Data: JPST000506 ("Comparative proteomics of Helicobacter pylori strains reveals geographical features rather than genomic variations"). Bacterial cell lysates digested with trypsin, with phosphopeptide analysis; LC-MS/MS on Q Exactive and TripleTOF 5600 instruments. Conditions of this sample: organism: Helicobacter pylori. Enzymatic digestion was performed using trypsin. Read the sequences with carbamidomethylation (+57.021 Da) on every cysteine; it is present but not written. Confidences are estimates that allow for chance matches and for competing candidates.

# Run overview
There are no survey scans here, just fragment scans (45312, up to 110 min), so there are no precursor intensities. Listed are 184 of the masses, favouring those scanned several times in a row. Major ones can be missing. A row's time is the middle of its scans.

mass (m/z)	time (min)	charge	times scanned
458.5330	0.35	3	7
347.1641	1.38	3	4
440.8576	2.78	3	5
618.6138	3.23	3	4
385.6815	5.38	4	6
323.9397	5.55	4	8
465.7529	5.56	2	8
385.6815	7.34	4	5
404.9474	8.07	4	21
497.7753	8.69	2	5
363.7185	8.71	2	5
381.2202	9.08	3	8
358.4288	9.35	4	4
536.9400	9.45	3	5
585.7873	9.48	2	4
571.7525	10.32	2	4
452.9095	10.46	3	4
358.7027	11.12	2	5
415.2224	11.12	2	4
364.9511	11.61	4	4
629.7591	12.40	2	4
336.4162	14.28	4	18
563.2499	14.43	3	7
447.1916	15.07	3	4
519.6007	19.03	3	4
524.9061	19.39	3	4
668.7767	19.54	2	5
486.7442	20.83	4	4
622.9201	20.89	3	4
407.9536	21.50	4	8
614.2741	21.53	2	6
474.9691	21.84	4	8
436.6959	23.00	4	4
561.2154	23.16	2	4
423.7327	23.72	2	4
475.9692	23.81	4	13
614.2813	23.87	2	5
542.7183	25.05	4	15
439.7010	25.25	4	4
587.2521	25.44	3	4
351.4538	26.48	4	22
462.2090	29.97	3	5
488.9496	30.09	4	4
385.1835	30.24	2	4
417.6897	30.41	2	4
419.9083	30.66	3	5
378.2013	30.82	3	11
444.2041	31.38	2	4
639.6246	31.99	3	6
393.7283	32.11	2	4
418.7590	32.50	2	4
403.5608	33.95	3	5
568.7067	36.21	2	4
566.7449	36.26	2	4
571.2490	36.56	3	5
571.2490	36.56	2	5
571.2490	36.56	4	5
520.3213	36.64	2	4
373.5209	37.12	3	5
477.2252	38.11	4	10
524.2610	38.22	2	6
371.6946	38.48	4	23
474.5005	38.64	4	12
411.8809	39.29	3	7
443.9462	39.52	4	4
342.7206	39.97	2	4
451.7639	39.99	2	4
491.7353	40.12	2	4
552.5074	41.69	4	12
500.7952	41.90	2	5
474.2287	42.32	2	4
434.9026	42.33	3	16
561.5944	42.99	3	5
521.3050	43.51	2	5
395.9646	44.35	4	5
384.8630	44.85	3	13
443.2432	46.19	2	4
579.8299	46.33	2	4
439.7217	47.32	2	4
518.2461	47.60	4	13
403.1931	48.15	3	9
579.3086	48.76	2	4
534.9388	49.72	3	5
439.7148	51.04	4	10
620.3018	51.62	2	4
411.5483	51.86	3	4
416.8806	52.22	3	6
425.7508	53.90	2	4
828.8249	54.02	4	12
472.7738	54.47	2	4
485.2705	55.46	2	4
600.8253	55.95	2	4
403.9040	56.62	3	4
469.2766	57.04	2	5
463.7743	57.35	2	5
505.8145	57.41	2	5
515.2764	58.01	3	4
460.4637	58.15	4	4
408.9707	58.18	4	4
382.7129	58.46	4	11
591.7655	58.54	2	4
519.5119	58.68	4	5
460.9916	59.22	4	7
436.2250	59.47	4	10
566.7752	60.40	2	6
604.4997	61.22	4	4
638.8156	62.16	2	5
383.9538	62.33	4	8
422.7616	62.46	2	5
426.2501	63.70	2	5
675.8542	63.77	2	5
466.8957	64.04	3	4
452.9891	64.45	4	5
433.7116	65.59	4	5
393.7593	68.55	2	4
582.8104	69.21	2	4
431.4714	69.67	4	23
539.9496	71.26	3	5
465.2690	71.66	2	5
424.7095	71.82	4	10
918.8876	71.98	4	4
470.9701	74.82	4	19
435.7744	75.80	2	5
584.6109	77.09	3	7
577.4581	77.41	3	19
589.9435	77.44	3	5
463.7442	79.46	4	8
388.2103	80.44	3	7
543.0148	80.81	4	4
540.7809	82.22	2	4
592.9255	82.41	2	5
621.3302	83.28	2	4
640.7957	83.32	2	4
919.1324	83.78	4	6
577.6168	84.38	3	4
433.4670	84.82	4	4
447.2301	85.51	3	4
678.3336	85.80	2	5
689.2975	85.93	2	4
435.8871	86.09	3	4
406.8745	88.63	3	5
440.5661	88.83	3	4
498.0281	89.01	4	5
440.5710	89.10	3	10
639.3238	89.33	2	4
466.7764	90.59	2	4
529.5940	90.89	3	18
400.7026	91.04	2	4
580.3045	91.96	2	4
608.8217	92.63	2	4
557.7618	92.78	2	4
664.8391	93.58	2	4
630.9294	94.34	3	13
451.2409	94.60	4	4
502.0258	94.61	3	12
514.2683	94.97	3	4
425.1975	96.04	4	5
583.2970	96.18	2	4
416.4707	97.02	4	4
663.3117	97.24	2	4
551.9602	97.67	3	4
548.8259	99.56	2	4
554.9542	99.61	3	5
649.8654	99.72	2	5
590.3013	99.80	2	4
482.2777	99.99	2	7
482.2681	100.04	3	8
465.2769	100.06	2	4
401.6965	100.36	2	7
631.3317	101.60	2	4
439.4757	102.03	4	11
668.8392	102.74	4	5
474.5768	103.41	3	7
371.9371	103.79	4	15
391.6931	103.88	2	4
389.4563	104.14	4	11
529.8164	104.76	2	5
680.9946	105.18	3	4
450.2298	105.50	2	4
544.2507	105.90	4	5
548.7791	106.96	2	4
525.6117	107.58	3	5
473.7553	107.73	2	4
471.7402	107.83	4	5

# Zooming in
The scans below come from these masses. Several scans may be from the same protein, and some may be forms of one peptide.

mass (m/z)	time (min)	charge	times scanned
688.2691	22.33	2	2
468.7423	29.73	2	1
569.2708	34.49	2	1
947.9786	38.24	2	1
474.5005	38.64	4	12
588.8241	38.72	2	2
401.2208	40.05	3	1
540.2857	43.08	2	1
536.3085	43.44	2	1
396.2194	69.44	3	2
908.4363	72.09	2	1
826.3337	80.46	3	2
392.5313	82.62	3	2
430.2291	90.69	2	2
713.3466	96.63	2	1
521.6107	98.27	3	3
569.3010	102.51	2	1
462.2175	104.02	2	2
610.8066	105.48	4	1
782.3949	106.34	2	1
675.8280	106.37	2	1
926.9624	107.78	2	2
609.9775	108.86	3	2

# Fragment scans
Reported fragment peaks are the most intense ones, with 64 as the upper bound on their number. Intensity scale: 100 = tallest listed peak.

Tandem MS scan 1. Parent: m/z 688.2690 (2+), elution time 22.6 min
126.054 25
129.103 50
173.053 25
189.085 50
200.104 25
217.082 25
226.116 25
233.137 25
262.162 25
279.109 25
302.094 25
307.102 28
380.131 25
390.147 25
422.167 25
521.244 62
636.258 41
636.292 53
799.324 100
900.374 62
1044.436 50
Peak identities: 422.17 (y3), 521.24 (y4), 636.29 (y5), 799.32 (y6), 900.37 (y7), 1044.44 (y9), 217.08 (b2), 189.09 (a2), 173.05 (DG internal)
Call: DTDGSTYDVCSR
How sure: firm

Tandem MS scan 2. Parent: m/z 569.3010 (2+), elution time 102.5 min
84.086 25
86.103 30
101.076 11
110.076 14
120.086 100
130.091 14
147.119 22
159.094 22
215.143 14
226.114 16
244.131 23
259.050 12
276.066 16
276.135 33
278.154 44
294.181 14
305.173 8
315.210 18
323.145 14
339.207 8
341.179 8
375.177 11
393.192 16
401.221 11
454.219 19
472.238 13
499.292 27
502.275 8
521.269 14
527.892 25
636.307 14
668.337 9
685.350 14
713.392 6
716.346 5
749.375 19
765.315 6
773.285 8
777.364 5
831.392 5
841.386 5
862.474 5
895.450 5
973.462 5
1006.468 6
Peak identities: 147.12 (y1), 278.15 (y2), 393.19 (y3), 521.27 (y4), 636.31 (y5), 749.38 (y6), 862.47 (y7), 276.14 (b3), 130.09 (y1-NH3), 375.18 (y3-H2O), 973.46 (b9-H2O), 472.24 (IDKN(+0.98) internal)
Call: GAFLIDKN(+0.98)MK
How sure: firm

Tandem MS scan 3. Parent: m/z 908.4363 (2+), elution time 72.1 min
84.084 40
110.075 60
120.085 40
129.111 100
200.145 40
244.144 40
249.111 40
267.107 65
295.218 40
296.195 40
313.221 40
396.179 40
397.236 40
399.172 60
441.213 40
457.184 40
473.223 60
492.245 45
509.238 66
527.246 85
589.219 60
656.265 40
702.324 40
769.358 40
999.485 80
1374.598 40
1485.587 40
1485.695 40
Peak identities: 527.25 (y4), 656.27 (y5), 769.36 (y6), 999.49 (y8), 1374.60 (y11), 200.15 (b2), 313.22 (b3), 509.24 (y4-H2O), 441.21 (y7-NH3++), 1485.70 (y12-H2O), 295.22 (b3-H2O), 296.20 (b3-NH3), 473.22 (TEIE internal)
Call: AKLENFNTEIEHENK
How sure: good

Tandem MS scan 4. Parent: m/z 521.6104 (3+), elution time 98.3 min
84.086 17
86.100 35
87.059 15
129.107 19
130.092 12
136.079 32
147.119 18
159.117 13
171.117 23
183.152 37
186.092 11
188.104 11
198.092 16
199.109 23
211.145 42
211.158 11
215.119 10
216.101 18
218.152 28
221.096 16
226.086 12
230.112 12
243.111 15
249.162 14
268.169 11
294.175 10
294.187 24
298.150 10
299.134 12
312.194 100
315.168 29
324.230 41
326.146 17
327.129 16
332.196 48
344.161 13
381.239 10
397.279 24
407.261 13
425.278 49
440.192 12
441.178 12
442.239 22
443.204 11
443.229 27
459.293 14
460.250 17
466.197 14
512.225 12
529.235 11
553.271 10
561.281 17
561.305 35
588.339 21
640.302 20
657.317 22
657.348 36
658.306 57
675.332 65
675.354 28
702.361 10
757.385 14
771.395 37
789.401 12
Peak identities: 218.15 (y2), 332.20 (y3), 460.25 (y4), 561.31 (y5), 675.33 (y6), 199.11 (b2), 312.19 (b3), 425.28 (b4), 588.34 (b5), 702.36 (b7), 789.40 (b8), 315.17 (y3-NH3), 442.24 (y4-H2O), 443.23 (y4-NH3), 657.32 (y6-H2O), 658.31 (y6-NH3), 757.39 (y7-NH3), 561.28 (y11-NH3++), 294.18 (b3-H2O), 407.26 (b4-H2O), 771.40 (b8-H2O), 171.12 (a2), 397.28 (a4), 183.15 (PL-CO internal), 186.09 (NA internal), 188.10 (NT-CO internal), 198.09 (NT-H2O internal), 211.15 (PL internal), 216.10 (NT internal), 221.10 (YG internal), 230.11 (TQ internal), 243.11 (QN internal), 324.23 (PLL internal), 326.15 (NTQ-H2O internal), 344.16 (NTQ internal)
Call: TPLLYGGSVNTQNAK
How sure: firm

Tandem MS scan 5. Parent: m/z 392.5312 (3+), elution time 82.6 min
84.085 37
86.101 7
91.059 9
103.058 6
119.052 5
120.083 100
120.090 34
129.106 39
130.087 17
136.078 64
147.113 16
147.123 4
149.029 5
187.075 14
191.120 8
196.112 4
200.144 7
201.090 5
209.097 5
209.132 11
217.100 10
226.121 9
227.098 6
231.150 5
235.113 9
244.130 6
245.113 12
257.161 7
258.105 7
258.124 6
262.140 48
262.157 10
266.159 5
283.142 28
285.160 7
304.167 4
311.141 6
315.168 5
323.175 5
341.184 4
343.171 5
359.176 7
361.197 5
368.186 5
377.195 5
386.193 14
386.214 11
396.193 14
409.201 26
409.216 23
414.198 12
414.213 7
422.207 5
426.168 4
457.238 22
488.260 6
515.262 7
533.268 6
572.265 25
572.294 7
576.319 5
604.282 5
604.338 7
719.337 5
Peak identities: 147.11 (y1), 262.14 (y2), 409.20 (y3), 572.27 (y4), 719.34 (y5), 200.14 (b2), 257.16 (b3), 386.21 (b4), 457.24 (b5), 130.09 (y1-NH3), 244.13 (y2-H2O), 245.11 (y2-NH3), 120.08 (b3-H2O++), 368.19 (b4-H2O), 201.09 (EA internal), 258.11 (GEA internal), 283.14 (FY-CO internal), 311.14 (FY internal), 315.17 (KGE internal), 426.17 (YFD internal), 136.08 (Y immonium)
Call: AKGEAFYFDK
How sure: firm

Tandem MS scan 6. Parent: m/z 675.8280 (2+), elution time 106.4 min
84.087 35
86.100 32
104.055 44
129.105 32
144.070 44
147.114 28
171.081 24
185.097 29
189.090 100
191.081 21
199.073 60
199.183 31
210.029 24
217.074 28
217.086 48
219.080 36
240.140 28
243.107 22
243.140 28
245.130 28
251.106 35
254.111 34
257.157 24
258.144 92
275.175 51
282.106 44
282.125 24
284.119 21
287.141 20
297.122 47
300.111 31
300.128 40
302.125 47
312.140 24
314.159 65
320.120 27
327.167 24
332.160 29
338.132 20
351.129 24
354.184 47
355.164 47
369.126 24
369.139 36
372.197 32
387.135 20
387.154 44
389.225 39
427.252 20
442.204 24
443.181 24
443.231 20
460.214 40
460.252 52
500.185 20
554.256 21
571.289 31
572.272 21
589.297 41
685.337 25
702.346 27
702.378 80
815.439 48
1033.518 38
Peak identities: 147.11 (y1), 275.18 (y2), 389.23 (y3), 460.25 (y4), 589.30 (y5), 702.38 (y6), 815.44 (y7), 1033.52 (y9), 217.09 (b2), 129.11 (y1-H2O), 257.16 (y2-H2O), 258.14 (y2-NH3), 372.20 (y3-NH3), 443.23 (y4-NH3), 571.29 (y5-H2O), 572.27 (y5-NH3), 685.34 (y6-NH3), 199.07 (b2-H2O), 300.11 (b3-H2O), 387.15 (b4-H2O), 189.09 (a2), 219.08 (SM internal), 243.11 (NQ internal), 243.14 (IE internal), 245.13 (ML internal), 314.16 (SML-H2O internal), 332.16 (SML internal), 427.25 (LIEA internal), 104.06 (M immonium)
Call: DTTSMLIEANQK
How sure: firm

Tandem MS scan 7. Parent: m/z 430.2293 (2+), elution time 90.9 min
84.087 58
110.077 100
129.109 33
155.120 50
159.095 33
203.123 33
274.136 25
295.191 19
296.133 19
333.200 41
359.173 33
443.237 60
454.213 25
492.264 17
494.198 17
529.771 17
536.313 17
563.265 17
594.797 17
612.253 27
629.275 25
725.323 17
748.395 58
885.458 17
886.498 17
Peak identities: nothing assigned
Call: unidentified

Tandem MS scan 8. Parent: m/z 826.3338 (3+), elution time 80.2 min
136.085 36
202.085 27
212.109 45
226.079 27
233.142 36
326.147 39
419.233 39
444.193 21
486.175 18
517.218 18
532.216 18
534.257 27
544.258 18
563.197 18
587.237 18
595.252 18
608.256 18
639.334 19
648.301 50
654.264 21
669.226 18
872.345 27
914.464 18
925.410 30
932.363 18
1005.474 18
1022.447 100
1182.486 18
Peak identities: 419.23 (y4), 534.26 (y5), 648.30 (y6), 925.41 (y8), 1022.45 (y9), 1182.49 (y10), 517.22 (y5-NH3), 326.15 (NPN internal)
Call: YSNENPNNFNTCPYNNN(+0.98)GNTK
How sure: good

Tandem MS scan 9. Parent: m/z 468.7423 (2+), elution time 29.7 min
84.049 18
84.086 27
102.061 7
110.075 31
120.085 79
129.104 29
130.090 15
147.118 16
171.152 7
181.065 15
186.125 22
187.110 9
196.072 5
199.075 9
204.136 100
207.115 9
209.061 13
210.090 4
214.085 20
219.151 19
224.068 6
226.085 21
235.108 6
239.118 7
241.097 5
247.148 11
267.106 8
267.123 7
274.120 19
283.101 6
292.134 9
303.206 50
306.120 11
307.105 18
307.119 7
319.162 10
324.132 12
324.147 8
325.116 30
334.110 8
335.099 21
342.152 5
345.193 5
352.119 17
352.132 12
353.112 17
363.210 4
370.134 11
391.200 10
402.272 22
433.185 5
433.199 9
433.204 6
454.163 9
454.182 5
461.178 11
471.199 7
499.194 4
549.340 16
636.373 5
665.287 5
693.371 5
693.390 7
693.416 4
Peak identities: 147.12 (y1), 204.14 (y2), 303.21 (y3), 402.27 (y4), 549.34 (y5), 636.37 (y6), 693.39 (y7), 129.10 (y1-H2O), 130.09 (y1-NH3), 186.13 (y2-H2O), 187.11 (y2-NH3), 226.09 (b2-H2O), 283.10 (b3-H2O), 370.13 (b4-H2O), 274.12 (GSF-H2O internal), 292.13 (GSF internal), 391.20 (GSFV internal)
Call: ENGSFVVGK
How sure: firm

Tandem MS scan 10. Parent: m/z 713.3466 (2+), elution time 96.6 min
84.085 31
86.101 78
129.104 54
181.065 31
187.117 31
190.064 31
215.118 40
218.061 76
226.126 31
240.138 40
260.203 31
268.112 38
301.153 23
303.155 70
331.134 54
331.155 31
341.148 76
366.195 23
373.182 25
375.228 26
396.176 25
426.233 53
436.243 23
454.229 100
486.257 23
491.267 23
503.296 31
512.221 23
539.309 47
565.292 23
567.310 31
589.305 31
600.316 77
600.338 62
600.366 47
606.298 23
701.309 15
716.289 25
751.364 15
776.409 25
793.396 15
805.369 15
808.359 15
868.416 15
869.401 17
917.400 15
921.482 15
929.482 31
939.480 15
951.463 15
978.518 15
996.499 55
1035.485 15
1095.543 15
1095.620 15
Peak identities: 491.27 (y4), 606.30 (y5), 776.41 (y7), 939.48 (y8), 996.50 (y9), 1095.54 (y10), 218.06 (b2), 331.13 (b3), 589.31 (y5-NH3), 921.48 (y8-H2O), 978.52 (y9-H2O), 917.40 (b9-H2O), 190.06 (a2), 303.16 (a3)
Call: CGIVGYIGDSEKK
How sure: firm

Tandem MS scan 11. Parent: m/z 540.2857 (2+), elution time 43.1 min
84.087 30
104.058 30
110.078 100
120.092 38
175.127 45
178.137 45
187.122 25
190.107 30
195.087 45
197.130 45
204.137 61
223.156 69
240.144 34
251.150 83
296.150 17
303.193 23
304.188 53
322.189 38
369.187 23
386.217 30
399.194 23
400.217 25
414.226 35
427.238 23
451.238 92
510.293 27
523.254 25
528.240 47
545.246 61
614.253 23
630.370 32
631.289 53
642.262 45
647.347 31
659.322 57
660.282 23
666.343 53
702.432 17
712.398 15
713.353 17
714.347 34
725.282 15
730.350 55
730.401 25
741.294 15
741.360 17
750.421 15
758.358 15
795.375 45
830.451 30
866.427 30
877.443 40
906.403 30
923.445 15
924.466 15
Peak identities: 322.19 (y2), 666.34 (y5), 795.38 (y6), 923.45 (y7), 545.25 (b4), 758.36 (b6), 906.40 (y7-NH3), 528.24 (b4-NH3), 642.26 (b5-NH3), 741.36 (b6-NH3), 386.22 (a3)
Call: RQEMNVFR
How sure: good

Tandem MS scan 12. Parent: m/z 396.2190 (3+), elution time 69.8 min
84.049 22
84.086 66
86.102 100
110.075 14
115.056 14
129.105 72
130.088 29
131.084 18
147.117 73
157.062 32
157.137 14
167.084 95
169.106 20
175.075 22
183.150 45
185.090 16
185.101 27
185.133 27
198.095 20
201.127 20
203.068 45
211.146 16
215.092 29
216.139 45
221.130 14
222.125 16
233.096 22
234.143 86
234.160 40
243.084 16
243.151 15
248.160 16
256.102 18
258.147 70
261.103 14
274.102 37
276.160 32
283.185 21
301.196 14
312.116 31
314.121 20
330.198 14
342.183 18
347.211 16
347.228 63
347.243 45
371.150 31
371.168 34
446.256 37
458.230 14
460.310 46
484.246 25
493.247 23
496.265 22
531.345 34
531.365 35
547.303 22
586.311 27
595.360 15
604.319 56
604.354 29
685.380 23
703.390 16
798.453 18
Peak identities: 147.12 (y1), 276.16 (y2), 446.26 (y4), 547.30 (y5), 604.32 (y6), 703.39 (y7), 203.07 (b2), 274.10 (b3), 371.15 (b4), 484.25 (b5), 130.09 (y1-NH3), 258.15 (y2-H2O), 586.31 (y6-H2O), 685.38 (y7-H2O), 798.45 (y8-H2O), 256.10 (b3-H2O), 175.08 (a2)
Call: SDAPIVGTGIEK
How sure: firm

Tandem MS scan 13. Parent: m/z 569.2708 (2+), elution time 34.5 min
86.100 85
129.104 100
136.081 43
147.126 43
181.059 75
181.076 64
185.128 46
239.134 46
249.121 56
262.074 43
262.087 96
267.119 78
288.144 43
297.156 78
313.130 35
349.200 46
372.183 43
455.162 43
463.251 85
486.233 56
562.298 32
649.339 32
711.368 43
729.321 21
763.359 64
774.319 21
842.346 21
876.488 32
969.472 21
Peak identities: 349.20 (y3), 463.25 (y4), 562.30 (y5), 649.34 (y6), 763.36 (y7), 876.49 (y8), 262.09 (b2), 129.10 (y1-H2O), 86.10 (L/I immonium)
Call: NM(+15.99)LNSVNAMK
How sure: firm

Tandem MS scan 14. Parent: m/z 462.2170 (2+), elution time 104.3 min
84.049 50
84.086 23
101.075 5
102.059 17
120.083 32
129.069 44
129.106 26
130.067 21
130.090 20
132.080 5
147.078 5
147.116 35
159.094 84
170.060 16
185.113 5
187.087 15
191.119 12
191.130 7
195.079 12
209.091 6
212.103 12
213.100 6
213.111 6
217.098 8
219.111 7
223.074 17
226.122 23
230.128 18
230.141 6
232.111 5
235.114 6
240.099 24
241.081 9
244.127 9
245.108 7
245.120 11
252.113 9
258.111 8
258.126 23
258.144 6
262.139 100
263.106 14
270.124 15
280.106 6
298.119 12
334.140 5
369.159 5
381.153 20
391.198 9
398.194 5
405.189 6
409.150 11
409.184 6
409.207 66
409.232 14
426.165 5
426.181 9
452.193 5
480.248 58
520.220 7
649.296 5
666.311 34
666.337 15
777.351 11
Peak identities: 147.12 (y1), 262.14 (y2), 409.21 (y3), 480.25 (y4), 666.34 (y5), 258.11 (b2), 777.35 (b6), 129.11 (y1-H2O), 130.09 (y1-NH3), 244.13 (y2-H2O), 245.11 (y2-NH3), 391.20 (y3-H2O), 232.11 (y4-NH3++), 649.30 (y5-NH3), 240.10 (b2-H2O), 241.08 (b2-NH3), 426.18 (b3-H2O), 102.06 (a1), 191.12 (AF-CO internal), 219.11 (AF internal), 230.13 (WA-CO internal), 235.11 (FD-CO internal), 258.13 (WA internal), 263.11 (FD internal), 334.14 (AFD internal), 520.22 (WAFD internal), 120.08 (F immonium), 159.09 (W immonium)
Call: EQWAFDK
How sure: firm

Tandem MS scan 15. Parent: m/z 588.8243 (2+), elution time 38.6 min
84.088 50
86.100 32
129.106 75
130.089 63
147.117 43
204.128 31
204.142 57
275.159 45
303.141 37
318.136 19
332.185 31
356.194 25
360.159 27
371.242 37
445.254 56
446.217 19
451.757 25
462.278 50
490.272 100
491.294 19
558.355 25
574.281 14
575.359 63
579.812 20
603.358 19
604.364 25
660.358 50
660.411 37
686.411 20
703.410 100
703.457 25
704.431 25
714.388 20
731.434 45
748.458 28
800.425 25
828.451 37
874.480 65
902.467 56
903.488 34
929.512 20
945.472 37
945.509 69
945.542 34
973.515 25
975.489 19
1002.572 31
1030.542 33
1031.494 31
Peak identities: 147.12 (y1), 204.13 (y2), 275.16 (y3), 332.19 (y4), 446.22 (y5), 574.28 (y7), 800.43 (y9), 490.27 (b4), 603.36 (b5), 660.36 (b6), 731.43 (b7), 902.47 (b9), 451.76 (b9++), 973.52 (b10), 1030.54 (b11), 130.09 (y1-NH3), 303.14 (b2-NH3), 360.16 (b3-NH3), 714.39 (b7-NH3), 828.45 (b8-NH3), 462.28 (a4), 575.36 (a5), 703.41 (a7), 874.48 (a9), 945.51 (a10), 579.81 (prec-H2O++), 356.19 (IGAN internal)
Call: RYGLIGANGAGK
How sure: firm

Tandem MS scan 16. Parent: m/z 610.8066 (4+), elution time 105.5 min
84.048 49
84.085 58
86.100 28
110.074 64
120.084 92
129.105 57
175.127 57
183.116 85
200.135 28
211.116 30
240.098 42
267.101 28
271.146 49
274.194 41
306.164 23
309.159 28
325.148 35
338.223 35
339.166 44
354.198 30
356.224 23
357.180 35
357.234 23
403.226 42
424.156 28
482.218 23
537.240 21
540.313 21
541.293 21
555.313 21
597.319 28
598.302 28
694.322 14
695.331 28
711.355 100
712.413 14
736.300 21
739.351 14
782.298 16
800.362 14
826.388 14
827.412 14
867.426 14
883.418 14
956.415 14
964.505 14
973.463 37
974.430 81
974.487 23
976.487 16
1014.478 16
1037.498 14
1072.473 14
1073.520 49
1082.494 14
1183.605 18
Peak identities: 274.19 (y2), 403.23 (y3), 540.31 (y4), 597.32 (y5), 711.36 (y6), 826.39 (y7), 973.46 (y8), 325.15 (y8+++), 356.22 (b4), 712.41 (b7), 827.41 (b8), 694.32 (y6-NH3), 956.42 (y8-NH3), 1183.61 (y21-NH3++), 338.22 (b4-H2O), 867.43 (b9-NH3), 339.17 (EQV-H2O internal), 357.18 (EQV internal), 424.16 (DNGH internal), 86.10 (L/I immonium), 110.07 (H immonium), 120.08 (F immonium)
Call: GGKIEQVDGKEVQVFDNGHEVR
How sure: good

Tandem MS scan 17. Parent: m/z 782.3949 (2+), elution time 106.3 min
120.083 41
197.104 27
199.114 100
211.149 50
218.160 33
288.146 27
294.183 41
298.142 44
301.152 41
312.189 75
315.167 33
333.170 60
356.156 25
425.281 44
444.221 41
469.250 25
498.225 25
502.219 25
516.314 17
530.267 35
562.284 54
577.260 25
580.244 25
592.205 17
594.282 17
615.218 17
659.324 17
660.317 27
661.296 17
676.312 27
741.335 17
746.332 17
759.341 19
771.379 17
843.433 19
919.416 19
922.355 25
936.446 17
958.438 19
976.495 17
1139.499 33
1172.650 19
Compared with scan 4, the neutral mass is about 0.97 Da heavier. Recurring here: that scan's b2, b3 and b4. Moved by the same mass: that scan's y3 to 333.17, y5 to 562.28, y6 to 676.31.
Peak identities: 333.17 (y3), 562.28 (y5), 676.31 (y6), 919.42 (y9), 976.50 (y10), 1139.50 (y11), 199.11 (b2), 312.19 (b3), 425.28 (b4), 315.17 (y3-H2O), 444.22 (y4-NH3), 659.32 (y6-NH3), 958.44 (y10-H2O), 294.18 (b3-H2O), 771.38 (b8-H2O), 301.15 (SVN internal)
Call: TPLLYGGSVNTQN(+0.98)AK
How sure: tentative
Alternatives: TPLLYGGSVNTQ(+0.98)NAK, speculative
Positional isomers that this scan does not fully resolve.

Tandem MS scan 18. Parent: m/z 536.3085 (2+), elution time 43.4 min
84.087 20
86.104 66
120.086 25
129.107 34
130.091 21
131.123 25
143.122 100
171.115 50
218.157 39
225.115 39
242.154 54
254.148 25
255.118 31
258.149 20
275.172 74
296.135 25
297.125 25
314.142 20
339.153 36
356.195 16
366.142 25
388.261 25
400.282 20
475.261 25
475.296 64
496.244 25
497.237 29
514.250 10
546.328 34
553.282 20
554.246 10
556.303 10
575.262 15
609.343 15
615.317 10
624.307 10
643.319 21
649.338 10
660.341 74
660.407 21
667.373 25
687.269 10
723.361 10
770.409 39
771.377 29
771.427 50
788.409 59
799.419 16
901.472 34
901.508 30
Peak identities: 218.16 (y2), 275.17 (y3), 388.26 (y4), 475.30 (y5), 546.33 (y6), 660.34 (y7), 788.41 (y8), 901.51 (y9), 171.12 (b2), 130.09 (y1-NH3), 258.15 (y3-NH3), 643.32 (y7-NH3), 770.41 (y8-H2O), 771.38 (y8-NH3), 143.12 (a2), 242.15 (LQ internal), 314.14 (QNA internal), 356.20 (LQN internal)
Call: AVLQNASLGAK
How sure: firm

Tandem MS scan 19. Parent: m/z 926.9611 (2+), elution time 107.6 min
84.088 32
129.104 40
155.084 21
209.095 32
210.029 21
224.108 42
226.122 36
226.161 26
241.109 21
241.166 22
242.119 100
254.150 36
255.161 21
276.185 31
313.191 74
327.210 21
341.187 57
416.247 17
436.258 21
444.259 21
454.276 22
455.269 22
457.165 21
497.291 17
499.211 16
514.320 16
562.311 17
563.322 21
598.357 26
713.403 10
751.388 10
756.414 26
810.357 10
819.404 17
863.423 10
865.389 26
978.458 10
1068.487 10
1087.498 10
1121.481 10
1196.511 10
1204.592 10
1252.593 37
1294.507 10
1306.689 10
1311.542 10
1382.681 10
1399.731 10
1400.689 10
Peak identities: 563.32 (y5), 1252.59 (y11), 1399.73 (y12), 242.12 (b3), 341.19 (b4), 454.28 (b5), 129.10 (y1-H2O), 444.26 (y4-H2O), 978.46 (y9-NH3), 1382.68 (y12-NH3), 224.11 (b3-H2O), 436.26 (b5-H2O), 313.19 (a4), 514.32 (PGVIF internal)
Call: SPGVIFKEEESSTSLN(+0.98)K
How sure: fair

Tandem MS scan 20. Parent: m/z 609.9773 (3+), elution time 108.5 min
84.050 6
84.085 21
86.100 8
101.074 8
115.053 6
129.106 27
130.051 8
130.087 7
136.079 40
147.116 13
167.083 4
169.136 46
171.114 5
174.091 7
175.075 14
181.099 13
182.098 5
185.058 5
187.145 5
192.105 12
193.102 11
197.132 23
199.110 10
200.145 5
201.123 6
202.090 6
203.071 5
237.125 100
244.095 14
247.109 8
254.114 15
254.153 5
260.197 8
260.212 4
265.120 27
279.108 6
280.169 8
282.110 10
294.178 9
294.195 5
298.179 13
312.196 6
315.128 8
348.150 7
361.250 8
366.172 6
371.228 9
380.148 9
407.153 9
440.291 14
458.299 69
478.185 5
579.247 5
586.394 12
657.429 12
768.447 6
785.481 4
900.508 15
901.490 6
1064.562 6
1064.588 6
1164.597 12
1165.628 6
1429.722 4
Peak identities: 147.12 (y1), 260.20 (y2), 361.25 (y3), 458.30 (y4), 586.39 (y5), 657.43 (y6), 785.48 (y7), 900.51 (y8), 1164.60 (y10), 203.07 (b2), 129.11 (y1-H2O), 130.09 (y1-NH3), 440.29 (y4-H2O), 768.45 (y7-NH3), 185.06 (b2-H2O), 282.11 (b3-H2O), 175.08 (a2), 280.17 (PVT-H2O internal), 294.18 (PTI-H2O internal), 298.18 (PVT internal), 312.20 (PTI internal), 315.13 (DQA internal), 348.15 (TYT-H2O internal), 366.17 (TYT internal), 380.15 (TYD internal), 407.15 (YDQ internal), 101.07 (Q immonium)
Call: DSPVTYTYDQAKPTIK as its M+1 isotope
How sure: good

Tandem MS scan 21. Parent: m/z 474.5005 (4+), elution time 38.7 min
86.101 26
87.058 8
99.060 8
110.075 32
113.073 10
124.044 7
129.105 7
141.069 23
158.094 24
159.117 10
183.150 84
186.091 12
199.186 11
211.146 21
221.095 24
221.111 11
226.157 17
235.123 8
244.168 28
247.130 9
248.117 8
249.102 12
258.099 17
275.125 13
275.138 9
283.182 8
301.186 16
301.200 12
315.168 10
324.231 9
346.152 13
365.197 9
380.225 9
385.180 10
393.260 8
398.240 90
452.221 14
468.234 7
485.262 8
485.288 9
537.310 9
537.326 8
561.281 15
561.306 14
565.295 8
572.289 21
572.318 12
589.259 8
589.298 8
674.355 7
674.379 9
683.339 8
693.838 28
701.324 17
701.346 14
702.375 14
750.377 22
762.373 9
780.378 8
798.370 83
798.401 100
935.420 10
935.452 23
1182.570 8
Peak identities: 244.17 (y2), 301.19 (y3), 398.24 (y4), 485.26 (y5), 572.29 (y6), 701.35 (y7), 798.40 (y8), 935.45 (y9), 468.23 (y9++), 693.84 (y13++), 750.38 (y14++), 186.09 (b2), 226.16 (y2-H2O), 380.23 (y4-H2O), 683.34 (y7-H2O), 780.38 (y8-H2O), 1182.57 (y11-H2O), 589.30 (b11-NH3++), 87.06 (a1), 158.09 (a2), 315.17 (SVQ internal), 324.23 (PII internal), 365.20 (VQH internal), 452.22 (SVQH internal)
Call: NAPIISVQHHPESSPGPK
How sure: firm

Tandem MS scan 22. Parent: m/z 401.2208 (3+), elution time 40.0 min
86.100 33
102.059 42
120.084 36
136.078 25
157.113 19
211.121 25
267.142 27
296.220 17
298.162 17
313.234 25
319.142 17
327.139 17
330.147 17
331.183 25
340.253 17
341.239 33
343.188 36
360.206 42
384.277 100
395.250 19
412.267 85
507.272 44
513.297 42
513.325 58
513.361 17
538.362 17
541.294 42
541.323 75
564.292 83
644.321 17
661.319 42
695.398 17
Peak identities: 360.21 (y3), 507.27 (y4), 564.29 (y5), 331.18 (y6++), 341.24 (b3), 412.27 (b4), 541.32 (b5), 695.40 (b7), 157.11 (y1-H2O), 343.19 (y3-NH3), 644.32 (y6-NH3), 211.12 (b2-NH3), 395.25 (b4-NH3), 313.23 (a3), 384.28 (a4), 513.33 (a5), 319.14 (GFN internal), 86.10 (L/I immonium), 102.06 (E immonium), 120.08 (F immonium)
Call: RAIAEPGFNAR
How sure: firm

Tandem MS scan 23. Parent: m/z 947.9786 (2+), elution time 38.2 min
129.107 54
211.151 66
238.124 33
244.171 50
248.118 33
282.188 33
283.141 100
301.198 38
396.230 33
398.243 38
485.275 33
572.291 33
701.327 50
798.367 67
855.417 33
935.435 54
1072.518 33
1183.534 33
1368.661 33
The same neutral mass as scan 21, in a different charge state. The peaks in common include scan 21's y2, y4, y6 and y9.
Peak identities: 244.17 (y2), 301.20 (y3), 398.24 (y4), 485.28 (y5), 572.29 (y6), 701.33 (y7), 798.37 (y8), 935.44 (y9), 1072.52 (y10), 283.14 (b3), 396.23 (b4), 1183.53 (y11-NH3), 1368.66 (y13-H2O)
Call: NAPIISVQHHPESSPGPK
How sure: firm

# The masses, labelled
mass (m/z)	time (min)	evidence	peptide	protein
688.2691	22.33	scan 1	DTDGSTYDVCSR	Outer membrane beta-barrel protein (A0A438ZHX6)
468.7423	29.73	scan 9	ENGSFVVGK	hyuA
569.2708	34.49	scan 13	NM(+15.99)LNSVNAMK	glmS
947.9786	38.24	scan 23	NAPIISVQHHPESSPGPK	carA
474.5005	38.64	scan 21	NAPIISVQHHPESSPGPK	carA
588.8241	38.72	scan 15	RYGLIGANGAGK	Probable ATP-binding protein YbiT (A0AB36KGP9)
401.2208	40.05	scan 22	RAIAEPGFNAR	Outer membrane protein (A0AAC8N0J6)
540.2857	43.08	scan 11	RQEMNVFR	trpB
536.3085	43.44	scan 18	AVLQNASLGAK	nnrE
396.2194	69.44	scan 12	SDAPIVGTGIEK	rpoBC
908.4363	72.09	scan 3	AKLENFNTEIEHENK	flgS
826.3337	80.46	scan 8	YSNENPNNFNTCPYNNN(+0.98)GNTK	Outer membrane protein (A0ABD7CCJ4)
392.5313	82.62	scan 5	AKGEAFYFDK	fbp
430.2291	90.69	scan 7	unknown	-
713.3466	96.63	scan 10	CGIVGYIGDSEKK	glmS
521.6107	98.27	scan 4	TPLLYGGSVNTQNAK	tpiA
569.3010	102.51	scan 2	GAFLIDKN(+0.98)MK	ahpC
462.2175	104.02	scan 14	EQWAFDK	Saccharopine dehydrogenase family protein (A0ABD7CEK2)
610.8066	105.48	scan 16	GGKIEQVDGKEVQVFDNGHEVR	-
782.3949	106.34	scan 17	TPLLYGGSVNTQN(+0.98)AK (uncertain)	tpiA, if the peptide is right
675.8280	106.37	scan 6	DTTSMLIEANQK	purA
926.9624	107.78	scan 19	SPGVIFKEEESSTSLN(+0.98)K (uncertain)	rpoBC, if the peptide is right
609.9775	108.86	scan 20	DSPVTYTYDQAKPTIK as its M+1 isotope	a variant or close relative of HP_0175

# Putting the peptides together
- Scans 10 and 13: 2 peptides of Glutamine--fructose-6-phosphate aminotransferase [isomerizing] (glmS, O26060). These scans cover residues 2-14 and 428-437 of its 597 residues.